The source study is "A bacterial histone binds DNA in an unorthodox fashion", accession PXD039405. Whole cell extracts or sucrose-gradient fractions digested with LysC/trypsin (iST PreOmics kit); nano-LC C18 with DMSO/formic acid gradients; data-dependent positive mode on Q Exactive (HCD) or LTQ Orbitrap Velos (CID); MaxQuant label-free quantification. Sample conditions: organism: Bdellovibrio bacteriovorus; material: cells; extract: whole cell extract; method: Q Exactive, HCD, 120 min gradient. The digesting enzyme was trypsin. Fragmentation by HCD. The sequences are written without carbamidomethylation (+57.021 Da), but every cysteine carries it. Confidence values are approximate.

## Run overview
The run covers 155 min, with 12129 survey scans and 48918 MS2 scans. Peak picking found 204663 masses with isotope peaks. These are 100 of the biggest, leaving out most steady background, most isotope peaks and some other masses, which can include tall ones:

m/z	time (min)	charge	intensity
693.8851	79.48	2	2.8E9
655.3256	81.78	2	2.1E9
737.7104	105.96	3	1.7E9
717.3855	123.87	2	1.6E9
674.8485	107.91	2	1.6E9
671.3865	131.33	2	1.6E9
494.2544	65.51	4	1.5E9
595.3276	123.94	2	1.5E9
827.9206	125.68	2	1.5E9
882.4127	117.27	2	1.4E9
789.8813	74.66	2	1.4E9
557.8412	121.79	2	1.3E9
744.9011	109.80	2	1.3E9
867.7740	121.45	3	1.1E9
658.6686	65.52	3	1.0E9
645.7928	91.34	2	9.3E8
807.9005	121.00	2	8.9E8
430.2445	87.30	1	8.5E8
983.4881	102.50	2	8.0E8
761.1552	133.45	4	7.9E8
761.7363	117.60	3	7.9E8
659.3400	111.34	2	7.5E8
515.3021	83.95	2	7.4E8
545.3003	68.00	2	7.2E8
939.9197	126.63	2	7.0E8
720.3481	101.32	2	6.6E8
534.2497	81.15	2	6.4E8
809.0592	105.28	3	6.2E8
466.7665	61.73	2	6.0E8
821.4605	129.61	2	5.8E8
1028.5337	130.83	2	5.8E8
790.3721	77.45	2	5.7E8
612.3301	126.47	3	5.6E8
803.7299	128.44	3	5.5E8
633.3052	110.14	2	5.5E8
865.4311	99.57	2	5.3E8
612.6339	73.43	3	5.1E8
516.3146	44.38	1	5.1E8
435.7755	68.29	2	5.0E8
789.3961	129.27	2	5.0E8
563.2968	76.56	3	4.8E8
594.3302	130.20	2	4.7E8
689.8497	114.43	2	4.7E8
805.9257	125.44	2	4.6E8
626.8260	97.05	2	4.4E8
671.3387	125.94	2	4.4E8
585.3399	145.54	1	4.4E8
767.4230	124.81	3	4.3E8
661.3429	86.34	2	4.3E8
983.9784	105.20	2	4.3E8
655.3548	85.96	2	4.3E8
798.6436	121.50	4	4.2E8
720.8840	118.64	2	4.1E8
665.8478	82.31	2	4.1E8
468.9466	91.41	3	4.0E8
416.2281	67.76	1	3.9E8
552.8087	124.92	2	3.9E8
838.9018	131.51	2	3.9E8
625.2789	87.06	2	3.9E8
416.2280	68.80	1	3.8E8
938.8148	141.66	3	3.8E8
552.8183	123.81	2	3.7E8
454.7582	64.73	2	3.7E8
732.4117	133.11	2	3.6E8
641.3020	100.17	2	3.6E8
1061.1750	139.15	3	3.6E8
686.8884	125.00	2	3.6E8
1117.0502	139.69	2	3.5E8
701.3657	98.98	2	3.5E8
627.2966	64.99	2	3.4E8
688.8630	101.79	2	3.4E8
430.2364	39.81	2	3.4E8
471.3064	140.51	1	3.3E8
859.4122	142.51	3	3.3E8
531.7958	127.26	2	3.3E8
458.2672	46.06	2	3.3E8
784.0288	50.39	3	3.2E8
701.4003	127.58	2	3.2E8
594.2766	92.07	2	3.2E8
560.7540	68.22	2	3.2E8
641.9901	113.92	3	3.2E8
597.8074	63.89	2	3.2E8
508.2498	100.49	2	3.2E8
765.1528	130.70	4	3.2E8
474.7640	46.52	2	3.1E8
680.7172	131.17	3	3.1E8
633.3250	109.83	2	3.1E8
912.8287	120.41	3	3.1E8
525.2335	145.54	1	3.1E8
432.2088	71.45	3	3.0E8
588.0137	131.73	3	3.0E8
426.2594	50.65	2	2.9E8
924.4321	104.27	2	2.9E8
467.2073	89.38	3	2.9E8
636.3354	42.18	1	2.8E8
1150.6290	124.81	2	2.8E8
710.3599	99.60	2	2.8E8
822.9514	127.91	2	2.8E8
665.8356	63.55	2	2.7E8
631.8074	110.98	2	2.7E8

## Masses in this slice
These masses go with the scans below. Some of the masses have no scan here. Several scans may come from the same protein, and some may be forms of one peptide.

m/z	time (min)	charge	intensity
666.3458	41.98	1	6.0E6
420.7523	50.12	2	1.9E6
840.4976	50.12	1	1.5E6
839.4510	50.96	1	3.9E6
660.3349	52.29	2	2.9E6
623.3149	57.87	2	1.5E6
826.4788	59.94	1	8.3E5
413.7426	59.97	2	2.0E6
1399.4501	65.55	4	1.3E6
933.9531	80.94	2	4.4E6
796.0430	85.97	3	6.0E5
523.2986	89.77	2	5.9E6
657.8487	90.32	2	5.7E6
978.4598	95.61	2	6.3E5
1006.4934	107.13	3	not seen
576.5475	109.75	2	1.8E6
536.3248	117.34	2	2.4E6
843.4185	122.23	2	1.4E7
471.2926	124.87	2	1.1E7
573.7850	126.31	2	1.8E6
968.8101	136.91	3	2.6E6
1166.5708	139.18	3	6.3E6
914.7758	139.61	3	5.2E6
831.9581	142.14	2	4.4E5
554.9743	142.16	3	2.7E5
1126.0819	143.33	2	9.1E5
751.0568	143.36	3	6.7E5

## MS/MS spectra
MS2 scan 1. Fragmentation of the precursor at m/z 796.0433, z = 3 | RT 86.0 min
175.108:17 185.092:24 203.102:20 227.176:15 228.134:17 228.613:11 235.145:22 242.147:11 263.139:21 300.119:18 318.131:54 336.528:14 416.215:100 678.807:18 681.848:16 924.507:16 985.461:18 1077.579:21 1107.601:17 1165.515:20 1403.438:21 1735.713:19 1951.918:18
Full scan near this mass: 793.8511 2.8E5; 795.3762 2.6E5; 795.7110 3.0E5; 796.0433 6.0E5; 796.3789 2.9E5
Assignment: unassigned

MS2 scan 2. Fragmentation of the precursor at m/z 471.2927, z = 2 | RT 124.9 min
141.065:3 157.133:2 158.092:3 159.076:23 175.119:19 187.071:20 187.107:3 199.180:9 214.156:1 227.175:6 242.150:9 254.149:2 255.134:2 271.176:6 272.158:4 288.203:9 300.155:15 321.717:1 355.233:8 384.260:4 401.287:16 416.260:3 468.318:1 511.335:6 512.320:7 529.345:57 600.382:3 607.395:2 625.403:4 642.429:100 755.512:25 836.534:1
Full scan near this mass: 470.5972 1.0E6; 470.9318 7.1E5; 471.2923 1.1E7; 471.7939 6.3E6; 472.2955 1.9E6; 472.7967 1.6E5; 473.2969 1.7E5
Assignment: DAILQLLR
ID confidence: very high
Not ruled out: none close
Peak identities:
158.092 → y1-NH3
159.076 → a2
175.119 → y1
187.071 → b2
199.180 → internal IL-CO
214.156 → internal LQ-CO
227.175 → internal IL
242.150 → internal LQ
271.176 → y2-NH3
272.158 → a3
288.203 → y2
300.155 → b3
321.717 → y5^2
355.233 → internal ILQ
384.260 → y3-NH3
401.287 → y3
468.318 → internal ILQL
511.335 → y4-H2O
512.320 → y4-NH3
529.345 → y4
625.403 → y5-NH3
642.429 → y5
755.512 → y6

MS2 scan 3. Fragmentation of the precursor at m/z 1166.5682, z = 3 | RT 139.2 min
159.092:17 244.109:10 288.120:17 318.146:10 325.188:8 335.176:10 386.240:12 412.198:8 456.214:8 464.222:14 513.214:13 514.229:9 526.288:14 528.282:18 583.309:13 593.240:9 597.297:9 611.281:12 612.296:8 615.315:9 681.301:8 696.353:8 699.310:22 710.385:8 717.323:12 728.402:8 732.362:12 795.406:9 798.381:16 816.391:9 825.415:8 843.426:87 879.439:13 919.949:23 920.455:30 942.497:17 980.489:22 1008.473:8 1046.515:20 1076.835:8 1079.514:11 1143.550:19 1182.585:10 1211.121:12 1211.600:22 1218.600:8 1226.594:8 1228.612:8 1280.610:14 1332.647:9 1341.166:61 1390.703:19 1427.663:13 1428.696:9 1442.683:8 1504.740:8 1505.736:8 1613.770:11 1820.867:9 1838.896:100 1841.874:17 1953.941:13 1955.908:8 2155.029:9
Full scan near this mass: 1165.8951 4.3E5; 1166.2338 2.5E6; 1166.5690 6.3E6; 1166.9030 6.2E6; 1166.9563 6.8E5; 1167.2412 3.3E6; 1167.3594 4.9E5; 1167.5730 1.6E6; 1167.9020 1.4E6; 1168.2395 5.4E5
Assignment: GWSEASVVPYGPLSLDPGASVFHYGQALFEGMK at M+1
ID confidence: very high
Not ruled out: none close
Peak identities:
159.092 → imm. W
244.109 → b2
288.120 → internal SEA
318.146 → y3-NH3
335.176 → y3
464.222 → y4
513.214 → b5-H2O
526.288 → internal PLSLD
528.282 → internal PYGPL
611.281 → y5
615.315 → internal PYGPLS
699.310 → b7-H2O
717.323 → b7
795.406 → y7
798.381 → b8-H2O
816.391 → b8
919.949 → y17^2
920.455 → y17^2 iso1
980.489 → y9
1143.550 → y10
1182.585 → y22^2
1211.121 → y23^2
1280.610 → y11
1332.647 → y25-NH3^2
1341.166 → y25^2
1390.703 → y26^2
1427.663 → y12
1613.770 → y14
1820.867 → y17-H2O
1838.896 → y17
1953.941 → y18

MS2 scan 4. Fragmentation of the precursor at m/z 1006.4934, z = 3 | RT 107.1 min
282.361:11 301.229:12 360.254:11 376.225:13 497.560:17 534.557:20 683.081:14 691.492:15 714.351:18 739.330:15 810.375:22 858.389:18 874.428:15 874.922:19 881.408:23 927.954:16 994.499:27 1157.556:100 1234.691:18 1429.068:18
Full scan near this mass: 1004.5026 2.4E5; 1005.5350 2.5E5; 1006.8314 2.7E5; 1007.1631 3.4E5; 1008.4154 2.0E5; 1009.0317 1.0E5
Assignment: none found

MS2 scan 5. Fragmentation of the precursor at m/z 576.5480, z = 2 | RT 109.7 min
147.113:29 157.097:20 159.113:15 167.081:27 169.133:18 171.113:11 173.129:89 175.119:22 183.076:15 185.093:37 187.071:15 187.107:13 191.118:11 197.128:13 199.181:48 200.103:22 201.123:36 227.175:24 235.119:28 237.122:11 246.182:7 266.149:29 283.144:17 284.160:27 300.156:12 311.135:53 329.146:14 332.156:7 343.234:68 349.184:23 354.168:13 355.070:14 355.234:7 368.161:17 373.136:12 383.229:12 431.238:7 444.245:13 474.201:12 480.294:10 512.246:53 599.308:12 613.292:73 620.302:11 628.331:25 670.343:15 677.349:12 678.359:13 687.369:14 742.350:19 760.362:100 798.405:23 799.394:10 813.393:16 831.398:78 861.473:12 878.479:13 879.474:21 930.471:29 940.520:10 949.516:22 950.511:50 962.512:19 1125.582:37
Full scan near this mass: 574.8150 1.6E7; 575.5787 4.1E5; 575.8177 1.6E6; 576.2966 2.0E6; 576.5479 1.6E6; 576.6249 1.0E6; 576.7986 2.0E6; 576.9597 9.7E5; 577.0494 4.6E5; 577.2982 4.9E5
Assignment: unidentified
Seems to contain ions of: LLADEGAQVAFTYSSR (3+, m/z 576.62): y1 175.119, b2 227.175, y3 349.184, y4 512.246, b6 599.308, y5 613.292, b7 670.343, y6 760.362, b8 798.405, y7 831.398, y8 930.471

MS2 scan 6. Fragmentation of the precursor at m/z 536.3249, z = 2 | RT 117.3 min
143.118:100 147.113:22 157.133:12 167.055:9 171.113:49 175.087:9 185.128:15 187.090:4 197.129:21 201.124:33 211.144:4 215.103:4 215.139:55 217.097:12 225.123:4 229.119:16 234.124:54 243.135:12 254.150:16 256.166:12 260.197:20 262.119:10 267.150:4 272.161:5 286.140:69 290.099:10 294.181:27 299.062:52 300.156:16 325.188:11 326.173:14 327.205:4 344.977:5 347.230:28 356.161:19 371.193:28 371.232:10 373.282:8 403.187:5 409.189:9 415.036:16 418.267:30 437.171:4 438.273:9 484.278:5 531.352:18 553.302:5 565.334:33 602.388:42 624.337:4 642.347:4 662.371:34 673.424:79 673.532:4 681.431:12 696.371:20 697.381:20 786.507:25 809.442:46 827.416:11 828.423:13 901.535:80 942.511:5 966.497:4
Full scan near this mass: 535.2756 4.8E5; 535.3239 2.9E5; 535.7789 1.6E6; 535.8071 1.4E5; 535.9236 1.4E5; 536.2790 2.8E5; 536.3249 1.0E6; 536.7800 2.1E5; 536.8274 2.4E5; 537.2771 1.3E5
Assignment: AVDIAALASLK
ID confidence: very high
Not ruled out: none close
Peak identities:
143.118 → a2
147.113 → y1
157.133 → internal IA-CO
171.113 → b2
185.128 → internal IA
201.124 → internal SL
215.103 → internal VD
229.119 → internal DI
254.150 → internal LAS-H2O
256.166 → internal IAA
260.197 → y2
272.161 → internal LAS
286.140 → b3
300.156 → internal DIA
327.205 → internal AALA
347.230 → y3
371.193 → internal DIAA
418.267 → y4
531.352 → y5
602.388 → y6
673.424 → y7
786.507 → y8
901.535 → y9

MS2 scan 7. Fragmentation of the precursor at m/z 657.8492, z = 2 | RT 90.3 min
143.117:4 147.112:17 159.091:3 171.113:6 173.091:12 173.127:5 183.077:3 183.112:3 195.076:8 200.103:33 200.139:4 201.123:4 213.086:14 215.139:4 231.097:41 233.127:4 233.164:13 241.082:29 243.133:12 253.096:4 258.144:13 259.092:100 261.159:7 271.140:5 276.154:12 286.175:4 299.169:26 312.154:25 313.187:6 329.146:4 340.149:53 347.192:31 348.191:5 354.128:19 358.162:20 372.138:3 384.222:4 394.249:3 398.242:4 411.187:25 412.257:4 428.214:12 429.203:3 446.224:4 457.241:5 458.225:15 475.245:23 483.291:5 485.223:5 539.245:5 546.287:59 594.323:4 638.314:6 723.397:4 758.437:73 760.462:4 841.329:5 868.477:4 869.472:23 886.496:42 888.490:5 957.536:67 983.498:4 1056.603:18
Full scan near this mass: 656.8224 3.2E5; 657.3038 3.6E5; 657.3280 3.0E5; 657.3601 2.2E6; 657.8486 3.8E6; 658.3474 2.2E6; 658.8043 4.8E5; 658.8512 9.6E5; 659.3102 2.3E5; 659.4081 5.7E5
Assignment: EEVAQVLAQAEK
ID confidence: very high
Not ruled out: none close
Peak identities:
143.117 → internal VA-CO
147.112 → y1
171.113 → internal VA
200.103 → internal AQ
231.097 → a2
241.082 → b2-H2O
258.144 → y2-H2O
259.092 → b2
271.140 → internal AQA
276.154 → y2
299.169 → internal VAQ
313.187 → internal LAQ
329.146 → internal QAE
340.149 → b3-H2O
347.192 → y3
358.162 → b3
384.222 → internal LAQA
398.242 → internal VAQV
411.187 → b4-H2O
412.257 → internal AQVL
428.214 → internal EVAQ
457.241 → y4-H2O
458.225 → y4-NH3
475.245 → y4
539.245 → b5-H2O
546.287 → y5
638.314 → b6-H2O
758.437 → y7
869.472 → y8-NH3
886.496 → y8
957.536 → y9
1056.603 → y10

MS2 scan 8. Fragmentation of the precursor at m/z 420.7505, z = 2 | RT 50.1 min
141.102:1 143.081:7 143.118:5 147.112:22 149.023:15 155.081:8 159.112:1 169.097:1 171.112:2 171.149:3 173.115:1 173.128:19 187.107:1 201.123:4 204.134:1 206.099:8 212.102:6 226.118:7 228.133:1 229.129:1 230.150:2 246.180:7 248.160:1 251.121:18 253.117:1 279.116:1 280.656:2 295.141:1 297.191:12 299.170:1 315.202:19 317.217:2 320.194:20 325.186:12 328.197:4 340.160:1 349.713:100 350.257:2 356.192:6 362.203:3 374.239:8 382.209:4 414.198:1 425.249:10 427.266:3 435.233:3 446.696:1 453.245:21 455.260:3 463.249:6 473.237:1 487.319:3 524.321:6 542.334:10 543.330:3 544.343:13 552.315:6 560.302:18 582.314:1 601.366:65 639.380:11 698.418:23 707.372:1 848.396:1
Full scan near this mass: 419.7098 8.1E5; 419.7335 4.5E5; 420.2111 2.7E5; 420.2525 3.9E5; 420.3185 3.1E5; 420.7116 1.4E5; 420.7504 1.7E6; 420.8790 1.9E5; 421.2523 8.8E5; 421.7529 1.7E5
Assignment: AAPGGLGAVK
ID confidence: very high
Not ruled out: none close
Peak identities:
141.102 → internal AP-CO
143.081 → b2
143.118 → internal GL-CO
147.112 → y1
155.081 → internal PG
169.097 → internal AP
171.112 → internal GL
212.102 → internal PGG
226.118 → internal APG
228.133 → internal GGL
246.180 → y2
299.170 → internal GLGA
317.217 → y3
325.186 → internal PGGL
349.713 → y8^2
374.239 → y4
382.209 → internal PGGLG
453.245 → internal PGGLGA
487.319 → y5
544.343 → y6
601.366 → y7
698.418 → y8
Likely interfering peptide: MFPTNTK (2+, m/z 419.71): y2 248.160, b2 279.116, y3 362.203, y4 463.249, y5 560.302, y6 707.372

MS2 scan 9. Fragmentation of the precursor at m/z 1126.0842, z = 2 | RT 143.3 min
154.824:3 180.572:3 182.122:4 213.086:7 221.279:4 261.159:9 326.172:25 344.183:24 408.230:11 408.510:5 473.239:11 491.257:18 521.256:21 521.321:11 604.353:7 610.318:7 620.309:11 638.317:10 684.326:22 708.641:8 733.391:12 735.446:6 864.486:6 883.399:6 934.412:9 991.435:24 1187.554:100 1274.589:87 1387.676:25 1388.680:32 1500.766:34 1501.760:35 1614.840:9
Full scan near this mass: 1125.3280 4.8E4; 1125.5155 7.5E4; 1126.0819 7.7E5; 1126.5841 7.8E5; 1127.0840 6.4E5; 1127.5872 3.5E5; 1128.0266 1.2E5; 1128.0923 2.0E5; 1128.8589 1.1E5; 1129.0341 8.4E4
Assignment: ETLFFILLSPVGSYYSEGTK
ID confidence: very high
Not ruled out: none close
Peak identities:
213.086 → b2-H2O
261.159 → internal LF
326.172 → b3-H2O
344.183 → b3
408.230 → internal LFF
473.239 → b4-H2O
491.257 → b4
521.256 → y5
620.309 → b5-H2O
638.317 → b5
684.326 → y6
733.391 → b6-H2O
864.486 → b7
934.412 → y8
991.435 → y9
1187.554 → y11
1274.589 → y12
1387.676 → y13
1388.680 → y13 iso1
1500.766 → y14
1501.760 → y14 iso1

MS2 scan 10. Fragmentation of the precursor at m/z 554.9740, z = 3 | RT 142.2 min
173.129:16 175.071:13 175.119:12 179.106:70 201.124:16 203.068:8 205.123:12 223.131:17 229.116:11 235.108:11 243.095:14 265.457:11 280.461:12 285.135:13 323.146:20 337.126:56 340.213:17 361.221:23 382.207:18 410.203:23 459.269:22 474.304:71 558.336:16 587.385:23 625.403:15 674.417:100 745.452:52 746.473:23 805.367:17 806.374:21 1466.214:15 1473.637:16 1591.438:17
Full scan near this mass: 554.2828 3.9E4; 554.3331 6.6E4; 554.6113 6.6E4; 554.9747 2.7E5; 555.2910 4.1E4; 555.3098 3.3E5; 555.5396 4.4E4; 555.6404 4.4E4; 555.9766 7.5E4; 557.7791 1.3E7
Assignment: EQGLVYDLASLLSVR
ID confidence: very high
Not ruled out: none close
Peak identities:
173.129 → internal SL-CO
175.119 → y1
201.124 → internal SL
229.116 → internal DL
361.221 → y3
410.203 → b4-H2O
474.304 → y4
587.385 → y5
674.417 → y6
745.452 → y7
805.367 → b7

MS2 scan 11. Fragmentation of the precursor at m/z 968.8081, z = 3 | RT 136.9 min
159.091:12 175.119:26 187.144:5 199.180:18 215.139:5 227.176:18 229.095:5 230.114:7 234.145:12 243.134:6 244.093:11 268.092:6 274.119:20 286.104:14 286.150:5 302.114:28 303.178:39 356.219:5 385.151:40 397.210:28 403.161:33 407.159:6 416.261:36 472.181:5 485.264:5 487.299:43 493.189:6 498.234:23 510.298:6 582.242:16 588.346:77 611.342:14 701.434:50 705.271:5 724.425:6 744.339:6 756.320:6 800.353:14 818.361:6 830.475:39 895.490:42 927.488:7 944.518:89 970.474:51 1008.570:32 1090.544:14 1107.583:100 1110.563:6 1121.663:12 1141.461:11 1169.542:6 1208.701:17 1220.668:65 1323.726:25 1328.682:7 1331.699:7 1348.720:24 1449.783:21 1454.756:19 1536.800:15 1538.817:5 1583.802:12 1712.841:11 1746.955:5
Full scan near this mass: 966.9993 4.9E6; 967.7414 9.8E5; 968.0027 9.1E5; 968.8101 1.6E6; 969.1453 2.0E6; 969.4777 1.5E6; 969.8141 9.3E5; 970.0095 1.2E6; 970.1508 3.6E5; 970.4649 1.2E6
Assignment: DWTINNNENGPLSTQLYNEITAIQR
ID confidence: very high
Not ruled out: none close
Peak identities:
159.091 → imm. W
175.119 → y1
187.144 → internal TI-CO
215.139 → internal TI
229.095 → internal NN
230.114 → internal TQ
243.134 → internal EI
244.093 → internal NE
274.119 → a2
286.150 → y2-NH3
302.114 → b2
303.178 → y2
385.151 → b3-H2O
403.161 → b3
407.159 → internal YNE
416.261 → y3
472.181 → internal NNNE
487.299 → y4
498.234 → b4-H2O
588.346 → y5
701.434 → y6
744.339 → b6
830.475 → y7
927.488 → y8-NH3
944.518 → y8
1090.544 → y9-NH3
1107.583 → y9
1141.461 → b10-NH3
1220.668 → y10
1331.699 → y11-NH3
1348.720 → y11
1449.783 → y12
1536.800 → y13
1746.955 → y15

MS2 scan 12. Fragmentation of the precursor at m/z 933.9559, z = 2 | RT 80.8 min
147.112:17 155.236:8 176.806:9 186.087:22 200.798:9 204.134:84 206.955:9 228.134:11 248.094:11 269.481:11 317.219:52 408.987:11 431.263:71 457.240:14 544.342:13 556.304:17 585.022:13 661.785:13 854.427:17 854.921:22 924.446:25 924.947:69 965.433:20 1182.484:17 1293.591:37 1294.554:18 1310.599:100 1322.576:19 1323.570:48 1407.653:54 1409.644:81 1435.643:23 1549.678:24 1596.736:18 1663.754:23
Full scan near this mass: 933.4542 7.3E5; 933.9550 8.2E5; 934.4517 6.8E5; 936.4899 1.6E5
Assignment: none found

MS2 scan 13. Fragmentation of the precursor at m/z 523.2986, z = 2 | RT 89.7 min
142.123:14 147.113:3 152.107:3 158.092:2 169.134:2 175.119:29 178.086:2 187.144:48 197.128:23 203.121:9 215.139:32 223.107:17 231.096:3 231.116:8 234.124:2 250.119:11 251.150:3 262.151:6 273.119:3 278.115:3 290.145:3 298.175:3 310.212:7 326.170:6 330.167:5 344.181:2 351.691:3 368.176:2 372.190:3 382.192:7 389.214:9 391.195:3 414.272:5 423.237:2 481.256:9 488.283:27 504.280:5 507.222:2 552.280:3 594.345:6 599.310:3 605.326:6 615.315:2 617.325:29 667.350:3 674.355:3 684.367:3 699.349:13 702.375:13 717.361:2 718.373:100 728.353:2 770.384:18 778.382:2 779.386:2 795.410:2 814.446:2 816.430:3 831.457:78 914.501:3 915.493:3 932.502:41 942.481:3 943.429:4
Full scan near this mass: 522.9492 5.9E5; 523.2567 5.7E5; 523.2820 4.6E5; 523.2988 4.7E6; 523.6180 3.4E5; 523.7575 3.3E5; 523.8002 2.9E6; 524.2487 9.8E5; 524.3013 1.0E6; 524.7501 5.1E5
Assignment: ITITEVVDR
ID confidence: very high
Not ruled out: none close
Peak identities:
158.092 → y1-NH3
175.119 → y1
187.144 → a2
197.128 → b2-H2O
215.139 → b2
231.096 → internal TE
273.119 → y2-NH3
290.145 → y2
310.212 → b3-H2O
326.170 → internal ITE-H2O
330.167 → internal TEV
344.181 → internal ITE
372.190 → y3-NH3
389.214 → y3
488.283 → y4
599.310 → y5-H2O
617.325 → y5
718.373 → y6
831.457 → y7
914.501 → y8-H2O
932.502 → y8
Likely interfering peptide: IHMVIVGDPTIESR (3+, m/z 522.95): b2 251.150, y2 262.151, b3 382.192, y3 391.195, b4 481.256, y4 504.280, b5 594.345, y5 605.326, y6 702.375

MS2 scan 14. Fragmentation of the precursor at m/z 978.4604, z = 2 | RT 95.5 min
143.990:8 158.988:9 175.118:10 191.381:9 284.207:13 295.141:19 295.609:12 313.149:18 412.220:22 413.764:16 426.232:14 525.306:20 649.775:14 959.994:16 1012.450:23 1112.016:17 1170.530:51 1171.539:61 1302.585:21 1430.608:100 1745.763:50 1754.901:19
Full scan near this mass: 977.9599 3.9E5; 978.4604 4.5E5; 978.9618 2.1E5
Assignment: no reliable match

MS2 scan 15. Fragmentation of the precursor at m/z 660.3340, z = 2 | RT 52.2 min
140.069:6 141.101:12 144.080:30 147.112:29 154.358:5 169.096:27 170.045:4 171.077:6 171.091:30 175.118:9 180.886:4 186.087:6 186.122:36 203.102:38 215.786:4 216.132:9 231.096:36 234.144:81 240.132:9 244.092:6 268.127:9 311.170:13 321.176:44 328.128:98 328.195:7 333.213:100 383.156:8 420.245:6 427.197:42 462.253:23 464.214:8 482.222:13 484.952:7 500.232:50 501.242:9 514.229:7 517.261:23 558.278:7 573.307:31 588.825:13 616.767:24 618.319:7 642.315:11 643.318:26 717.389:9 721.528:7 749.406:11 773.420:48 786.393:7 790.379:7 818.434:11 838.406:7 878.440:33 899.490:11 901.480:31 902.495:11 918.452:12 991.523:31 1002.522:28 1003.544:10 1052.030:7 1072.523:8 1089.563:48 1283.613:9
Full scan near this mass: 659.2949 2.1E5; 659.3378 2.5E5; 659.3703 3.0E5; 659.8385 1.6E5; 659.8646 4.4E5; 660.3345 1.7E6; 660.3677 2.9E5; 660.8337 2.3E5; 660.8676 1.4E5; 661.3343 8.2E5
Assignment: TESTQSLNNGLR
ID confidence: high
Not ruled out: none close
Peak identities:
175.118 → y1
203.102 → a2
231.096 → b2
328.195 → y3-NH3
573.307 → y5
773.420 → y7
901.480 → y8
1002.522 → y9
1072.523 → y10-NH3
1089.563 → y10

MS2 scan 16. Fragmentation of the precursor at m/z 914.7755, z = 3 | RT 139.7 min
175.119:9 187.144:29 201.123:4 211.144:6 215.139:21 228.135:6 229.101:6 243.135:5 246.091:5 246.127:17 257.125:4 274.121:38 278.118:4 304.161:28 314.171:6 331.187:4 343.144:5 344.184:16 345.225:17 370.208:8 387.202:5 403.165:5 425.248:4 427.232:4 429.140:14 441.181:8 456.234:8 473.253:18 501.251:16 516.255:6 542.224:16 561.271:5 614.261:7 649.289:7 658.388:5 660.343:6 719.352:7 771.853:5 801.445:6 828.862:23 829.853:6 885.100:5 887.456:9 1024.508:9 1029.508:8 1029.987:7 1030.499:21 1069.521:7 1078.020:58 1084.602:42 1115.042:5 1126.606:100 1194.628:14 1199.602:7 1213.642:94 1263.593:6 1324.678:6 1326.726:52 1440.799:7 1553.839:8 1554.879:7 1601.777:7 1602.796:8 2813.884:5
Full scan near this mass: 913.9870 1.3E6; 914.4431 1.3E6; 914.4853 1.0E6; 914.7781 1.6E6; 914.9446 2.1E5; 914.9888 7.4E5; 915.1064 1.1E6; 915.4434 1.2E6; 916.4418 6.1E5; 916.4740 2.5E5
Assignment: LCLEAPPMDLFMEGLHQVVAADER at M+1
ID confidence: very high
Not ruled out: none close
Peak identities:
175.119 → y1
246.127 → a2
274.121 → b2
304.161 → y2
314.171 → internal LEA
387.202 → b3
403.165 → internal CLE
441.181 → internal PPMD
516.255 → b4
561.271 → y5
660.343 → y6
719.352 → y13-NH3^2
887.456 → y8
1024.508 → y9
1029.508 → y18^2
1069.521 → y19-NH3^2
1078.020 → y19^2
1194.628 → y11
1601.777 → y14

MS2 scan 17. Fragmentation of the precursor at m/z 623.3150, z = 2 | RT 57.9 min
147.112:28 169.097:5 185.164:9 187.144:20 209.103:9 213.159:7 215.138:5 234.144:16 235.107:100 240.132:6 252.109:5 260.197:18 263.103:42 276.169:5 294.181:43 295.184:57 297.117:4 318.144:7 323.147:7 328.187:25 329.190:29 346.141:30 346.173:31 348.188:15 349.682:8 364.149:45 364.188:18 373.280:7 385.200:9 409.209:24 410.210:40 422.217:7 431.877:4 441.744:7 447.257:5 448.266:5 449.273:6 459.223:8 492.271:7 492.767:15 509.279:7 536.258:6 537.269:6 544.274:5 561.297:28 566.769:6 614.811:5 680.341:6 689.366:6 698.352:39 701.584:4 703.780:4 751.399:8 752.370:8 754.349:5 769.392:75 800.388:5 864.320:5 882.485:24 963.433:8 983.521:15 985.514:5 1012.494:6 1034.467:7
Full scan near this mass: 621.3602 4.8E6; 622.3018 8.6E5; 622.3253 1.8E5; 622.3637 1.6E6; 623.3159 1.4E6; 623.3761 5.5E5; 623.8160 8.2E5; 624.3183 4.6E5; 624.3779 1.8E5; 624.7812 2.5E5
Assignment: DFTIAHNVNSK
ID confidence: very high
Not ruled out: none close
Peak identities:
147.112 → y1
187.144 → internal TI-CO
209.103 → internal AH
215.138 → internal TI
234.144 → y2
235.107 → a2
252.109 → internal HN
263.103 → b2
323.147 → internal AHN
346.141 → b3-H2O
348.188 → y3
349.682 → y6^2
364.149 → b3
385.200 → y7^2
422.217 → internal AHNV
441.744 → y8^2
447.257 → y4
459.223 → b4-H2O
492.271 → y9^2
544.274 → y5-NH3
561.297 → y5
680.341 → y6-H2O
698.352 → y6
752.370 → y7-NH3
769.392 → y7
882.485 → y8
983.521 → y9
1012.494 → b9

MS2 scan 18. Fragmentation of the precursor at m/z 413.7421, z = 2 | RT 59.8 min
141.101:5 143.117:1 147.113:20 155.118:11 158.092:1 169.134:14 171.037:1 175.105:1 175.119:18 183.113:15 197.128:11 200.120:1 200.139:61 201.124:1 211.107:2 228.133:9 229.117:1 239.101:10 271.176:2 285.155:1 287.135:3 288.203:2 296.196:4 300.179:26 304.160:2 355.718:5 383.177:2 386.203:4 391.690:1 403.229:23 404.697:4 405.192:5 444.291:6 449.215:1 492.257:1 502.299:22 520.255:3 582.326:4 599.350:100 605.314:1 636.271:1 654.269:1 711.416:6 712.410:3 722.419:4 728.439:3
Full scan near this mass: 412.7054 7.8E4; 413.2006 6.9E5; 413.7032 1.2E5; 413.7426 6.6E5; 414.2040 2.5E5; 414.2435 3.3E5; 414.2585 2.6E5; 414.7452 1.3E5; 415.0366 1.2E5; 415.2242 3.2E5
Assignment: NLPVVER
ID confidence: very high
Not ruled out: none close
Peak identities:
158.092 → y1-NH3
169.134 → internal PV-CO
175.119 → y1
197.128 → internal PV
200.139 → a2
201.124 → internal VE-CO
211.107 → b2-NH3
228.133 → b2
229.117 → internal VE
287.135 → y2-NH3
296.196 → internal PVV
300.179 → y5^2
304.160 → y2
386.203 → y3-NH3
403.229 → y3
502.299 → y4
582.326 → y5-NH3
599.350 → y5

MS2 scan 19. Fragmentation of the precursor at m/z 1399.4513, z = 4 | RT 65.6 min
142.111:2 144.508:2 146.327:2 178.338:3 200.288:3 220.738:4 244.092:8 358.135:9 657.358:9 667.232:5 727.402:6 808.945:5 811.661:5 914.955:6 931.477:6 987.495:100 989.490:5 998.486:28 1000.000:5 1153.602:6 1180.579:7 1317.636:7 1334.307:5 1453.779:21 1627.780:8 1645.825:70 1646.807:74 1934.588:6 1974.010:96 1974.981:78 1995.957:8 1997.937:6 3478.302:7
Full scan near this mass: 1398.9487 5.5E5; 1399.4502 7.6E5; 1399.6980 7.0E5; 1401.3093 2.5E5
Assignment: unassigned

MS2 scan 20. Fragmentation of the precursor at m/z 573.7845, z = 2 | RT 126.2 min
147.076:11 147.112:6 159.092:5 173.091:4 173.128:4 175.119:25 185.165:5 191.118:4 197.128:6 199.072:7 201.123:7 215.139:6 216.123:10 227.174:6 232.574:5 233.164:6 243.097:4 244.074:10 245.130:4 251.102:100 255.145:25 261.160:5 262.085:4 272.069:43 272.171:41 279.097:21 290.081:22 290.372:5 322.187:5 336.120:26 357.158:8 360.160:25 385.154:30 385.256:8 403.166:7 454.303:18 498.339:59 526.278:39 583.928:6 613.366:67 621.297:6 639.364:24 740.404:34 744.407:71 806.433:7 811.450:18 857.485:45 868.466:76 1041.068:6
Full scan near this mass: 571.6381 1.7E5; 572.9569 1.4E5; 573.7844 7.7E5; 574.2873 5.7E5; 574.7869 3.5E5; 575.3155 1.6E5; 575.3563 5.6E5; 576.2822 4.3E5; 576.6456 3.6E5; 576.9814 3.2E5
Assignment: DYGATLGFFR
ID confidence: very high
Not ruled out: none close
Peak identities:
175.119 → y1
251.102 → a2
279.097 → b2
322.187 → y2
336.120 → b3
526.278 → y4
621.297 → b6
639.364 → y5
740.404 → y6
811.450 → y7
868.466 → y8
Likely interfering peptide: ECLMDLLPR (2+, m/z 573.79): y2 272.171, b2 290.081, y3 385.256, b3 403.166, y4 498.339, y5 613.366, y6 744.407, y7 857.485

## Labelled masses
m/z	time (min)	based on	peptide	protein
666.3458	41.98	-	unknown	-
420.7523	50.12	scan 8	AAPGGLGAVK	ilvE
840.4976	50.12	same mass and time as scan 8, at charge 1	AAPGGLGAVK	ilvE
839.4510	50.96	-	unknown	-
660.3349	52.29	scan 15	TESTQSLNNGLR	Solute-binding protein family 3/N-terminal domain-containing protein (Q6MPZ9)
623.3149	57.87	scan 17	DFTIAHNVNSK	VOC domain-containing protein (Q6MHB8)
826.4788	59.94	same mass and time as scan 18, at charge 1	NLPVVER	ilvE
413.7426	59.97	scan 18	NLPVVER	ilvE
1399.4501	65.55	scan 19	unknown	-
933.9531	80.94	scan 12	unknown	-
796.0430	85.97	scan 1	unknown	-
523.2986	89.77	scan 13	ITITEVVDR	ilvE
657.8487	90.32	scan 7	EEVAQVLAQAEK	VOC domain-containing protein (Q6MHB8)
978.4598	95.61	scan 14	unknown	-
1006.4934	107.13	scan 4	unknown	-
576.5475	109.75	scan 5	unknown	-
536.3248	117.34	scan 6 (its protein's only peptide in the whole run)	AVDIAALASLK	DUF4013 domain-containing protein (Q6MR72) (rests on one peptide)
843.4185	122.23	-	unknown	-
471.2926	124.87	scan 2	DAILQLLR	ilvE
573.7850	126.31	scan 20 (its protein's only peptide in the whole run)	DYGATLGFFR	Uncharacterized protein (Q6MQS2) (rests on one peptide)
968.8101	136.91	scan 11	DWTINNNENGPLSTQLYNEITAIQR	ilvE
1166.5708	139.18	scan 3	GWSEASVVPYGPLSLDPGASVFHYGQALFEGMK at M+1	ilvE
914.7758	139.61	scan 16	LCLEAPPMDLFMEGLHQVVAADER at M+1	ilvE
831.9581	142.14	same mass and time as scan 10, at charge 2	EQGLVYDLASLLSVR	Solute-binding protein family 3/N-terminal domain-containing protein (Q6MPZ9)
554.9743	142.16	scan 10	EQGLVYDLASLLSVR	Solute-binding protein family 3/N-terminal domain-containing protein (Q6MPZ9)
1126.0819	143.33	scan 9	ETLFFILLSPVGSYYSEGTK	ilvE
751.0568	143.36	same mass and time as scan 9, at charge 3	ETLFFILLSPVGSYYSEGTK	ilvE

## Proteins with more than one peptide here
- Scans 2, 3, 8, 9, 11, 13, 16 and 18: 8 peptides of branched-chain-amino-acid transaminase (ilvE, Q6MNU9). These scans cover residues 41-73, 101-124, 154-173, 186-195, 260-267, 270-276, 278-286 and 316-340 of its 355 residues.
- Scans 7 and 17: 2 peptides of VOC domain-containing protein (Bd3632, Q6MHB8). These scans cover residues 78-100 of its 148 residues.
- Scans 10 and 15: 2 peptides of Solute-binding protein family 3/N-terminal domain-containing protein (Bd0689, Q6MPZ9). These scans cover residues 55-69 and 170-181 of its 274 residues.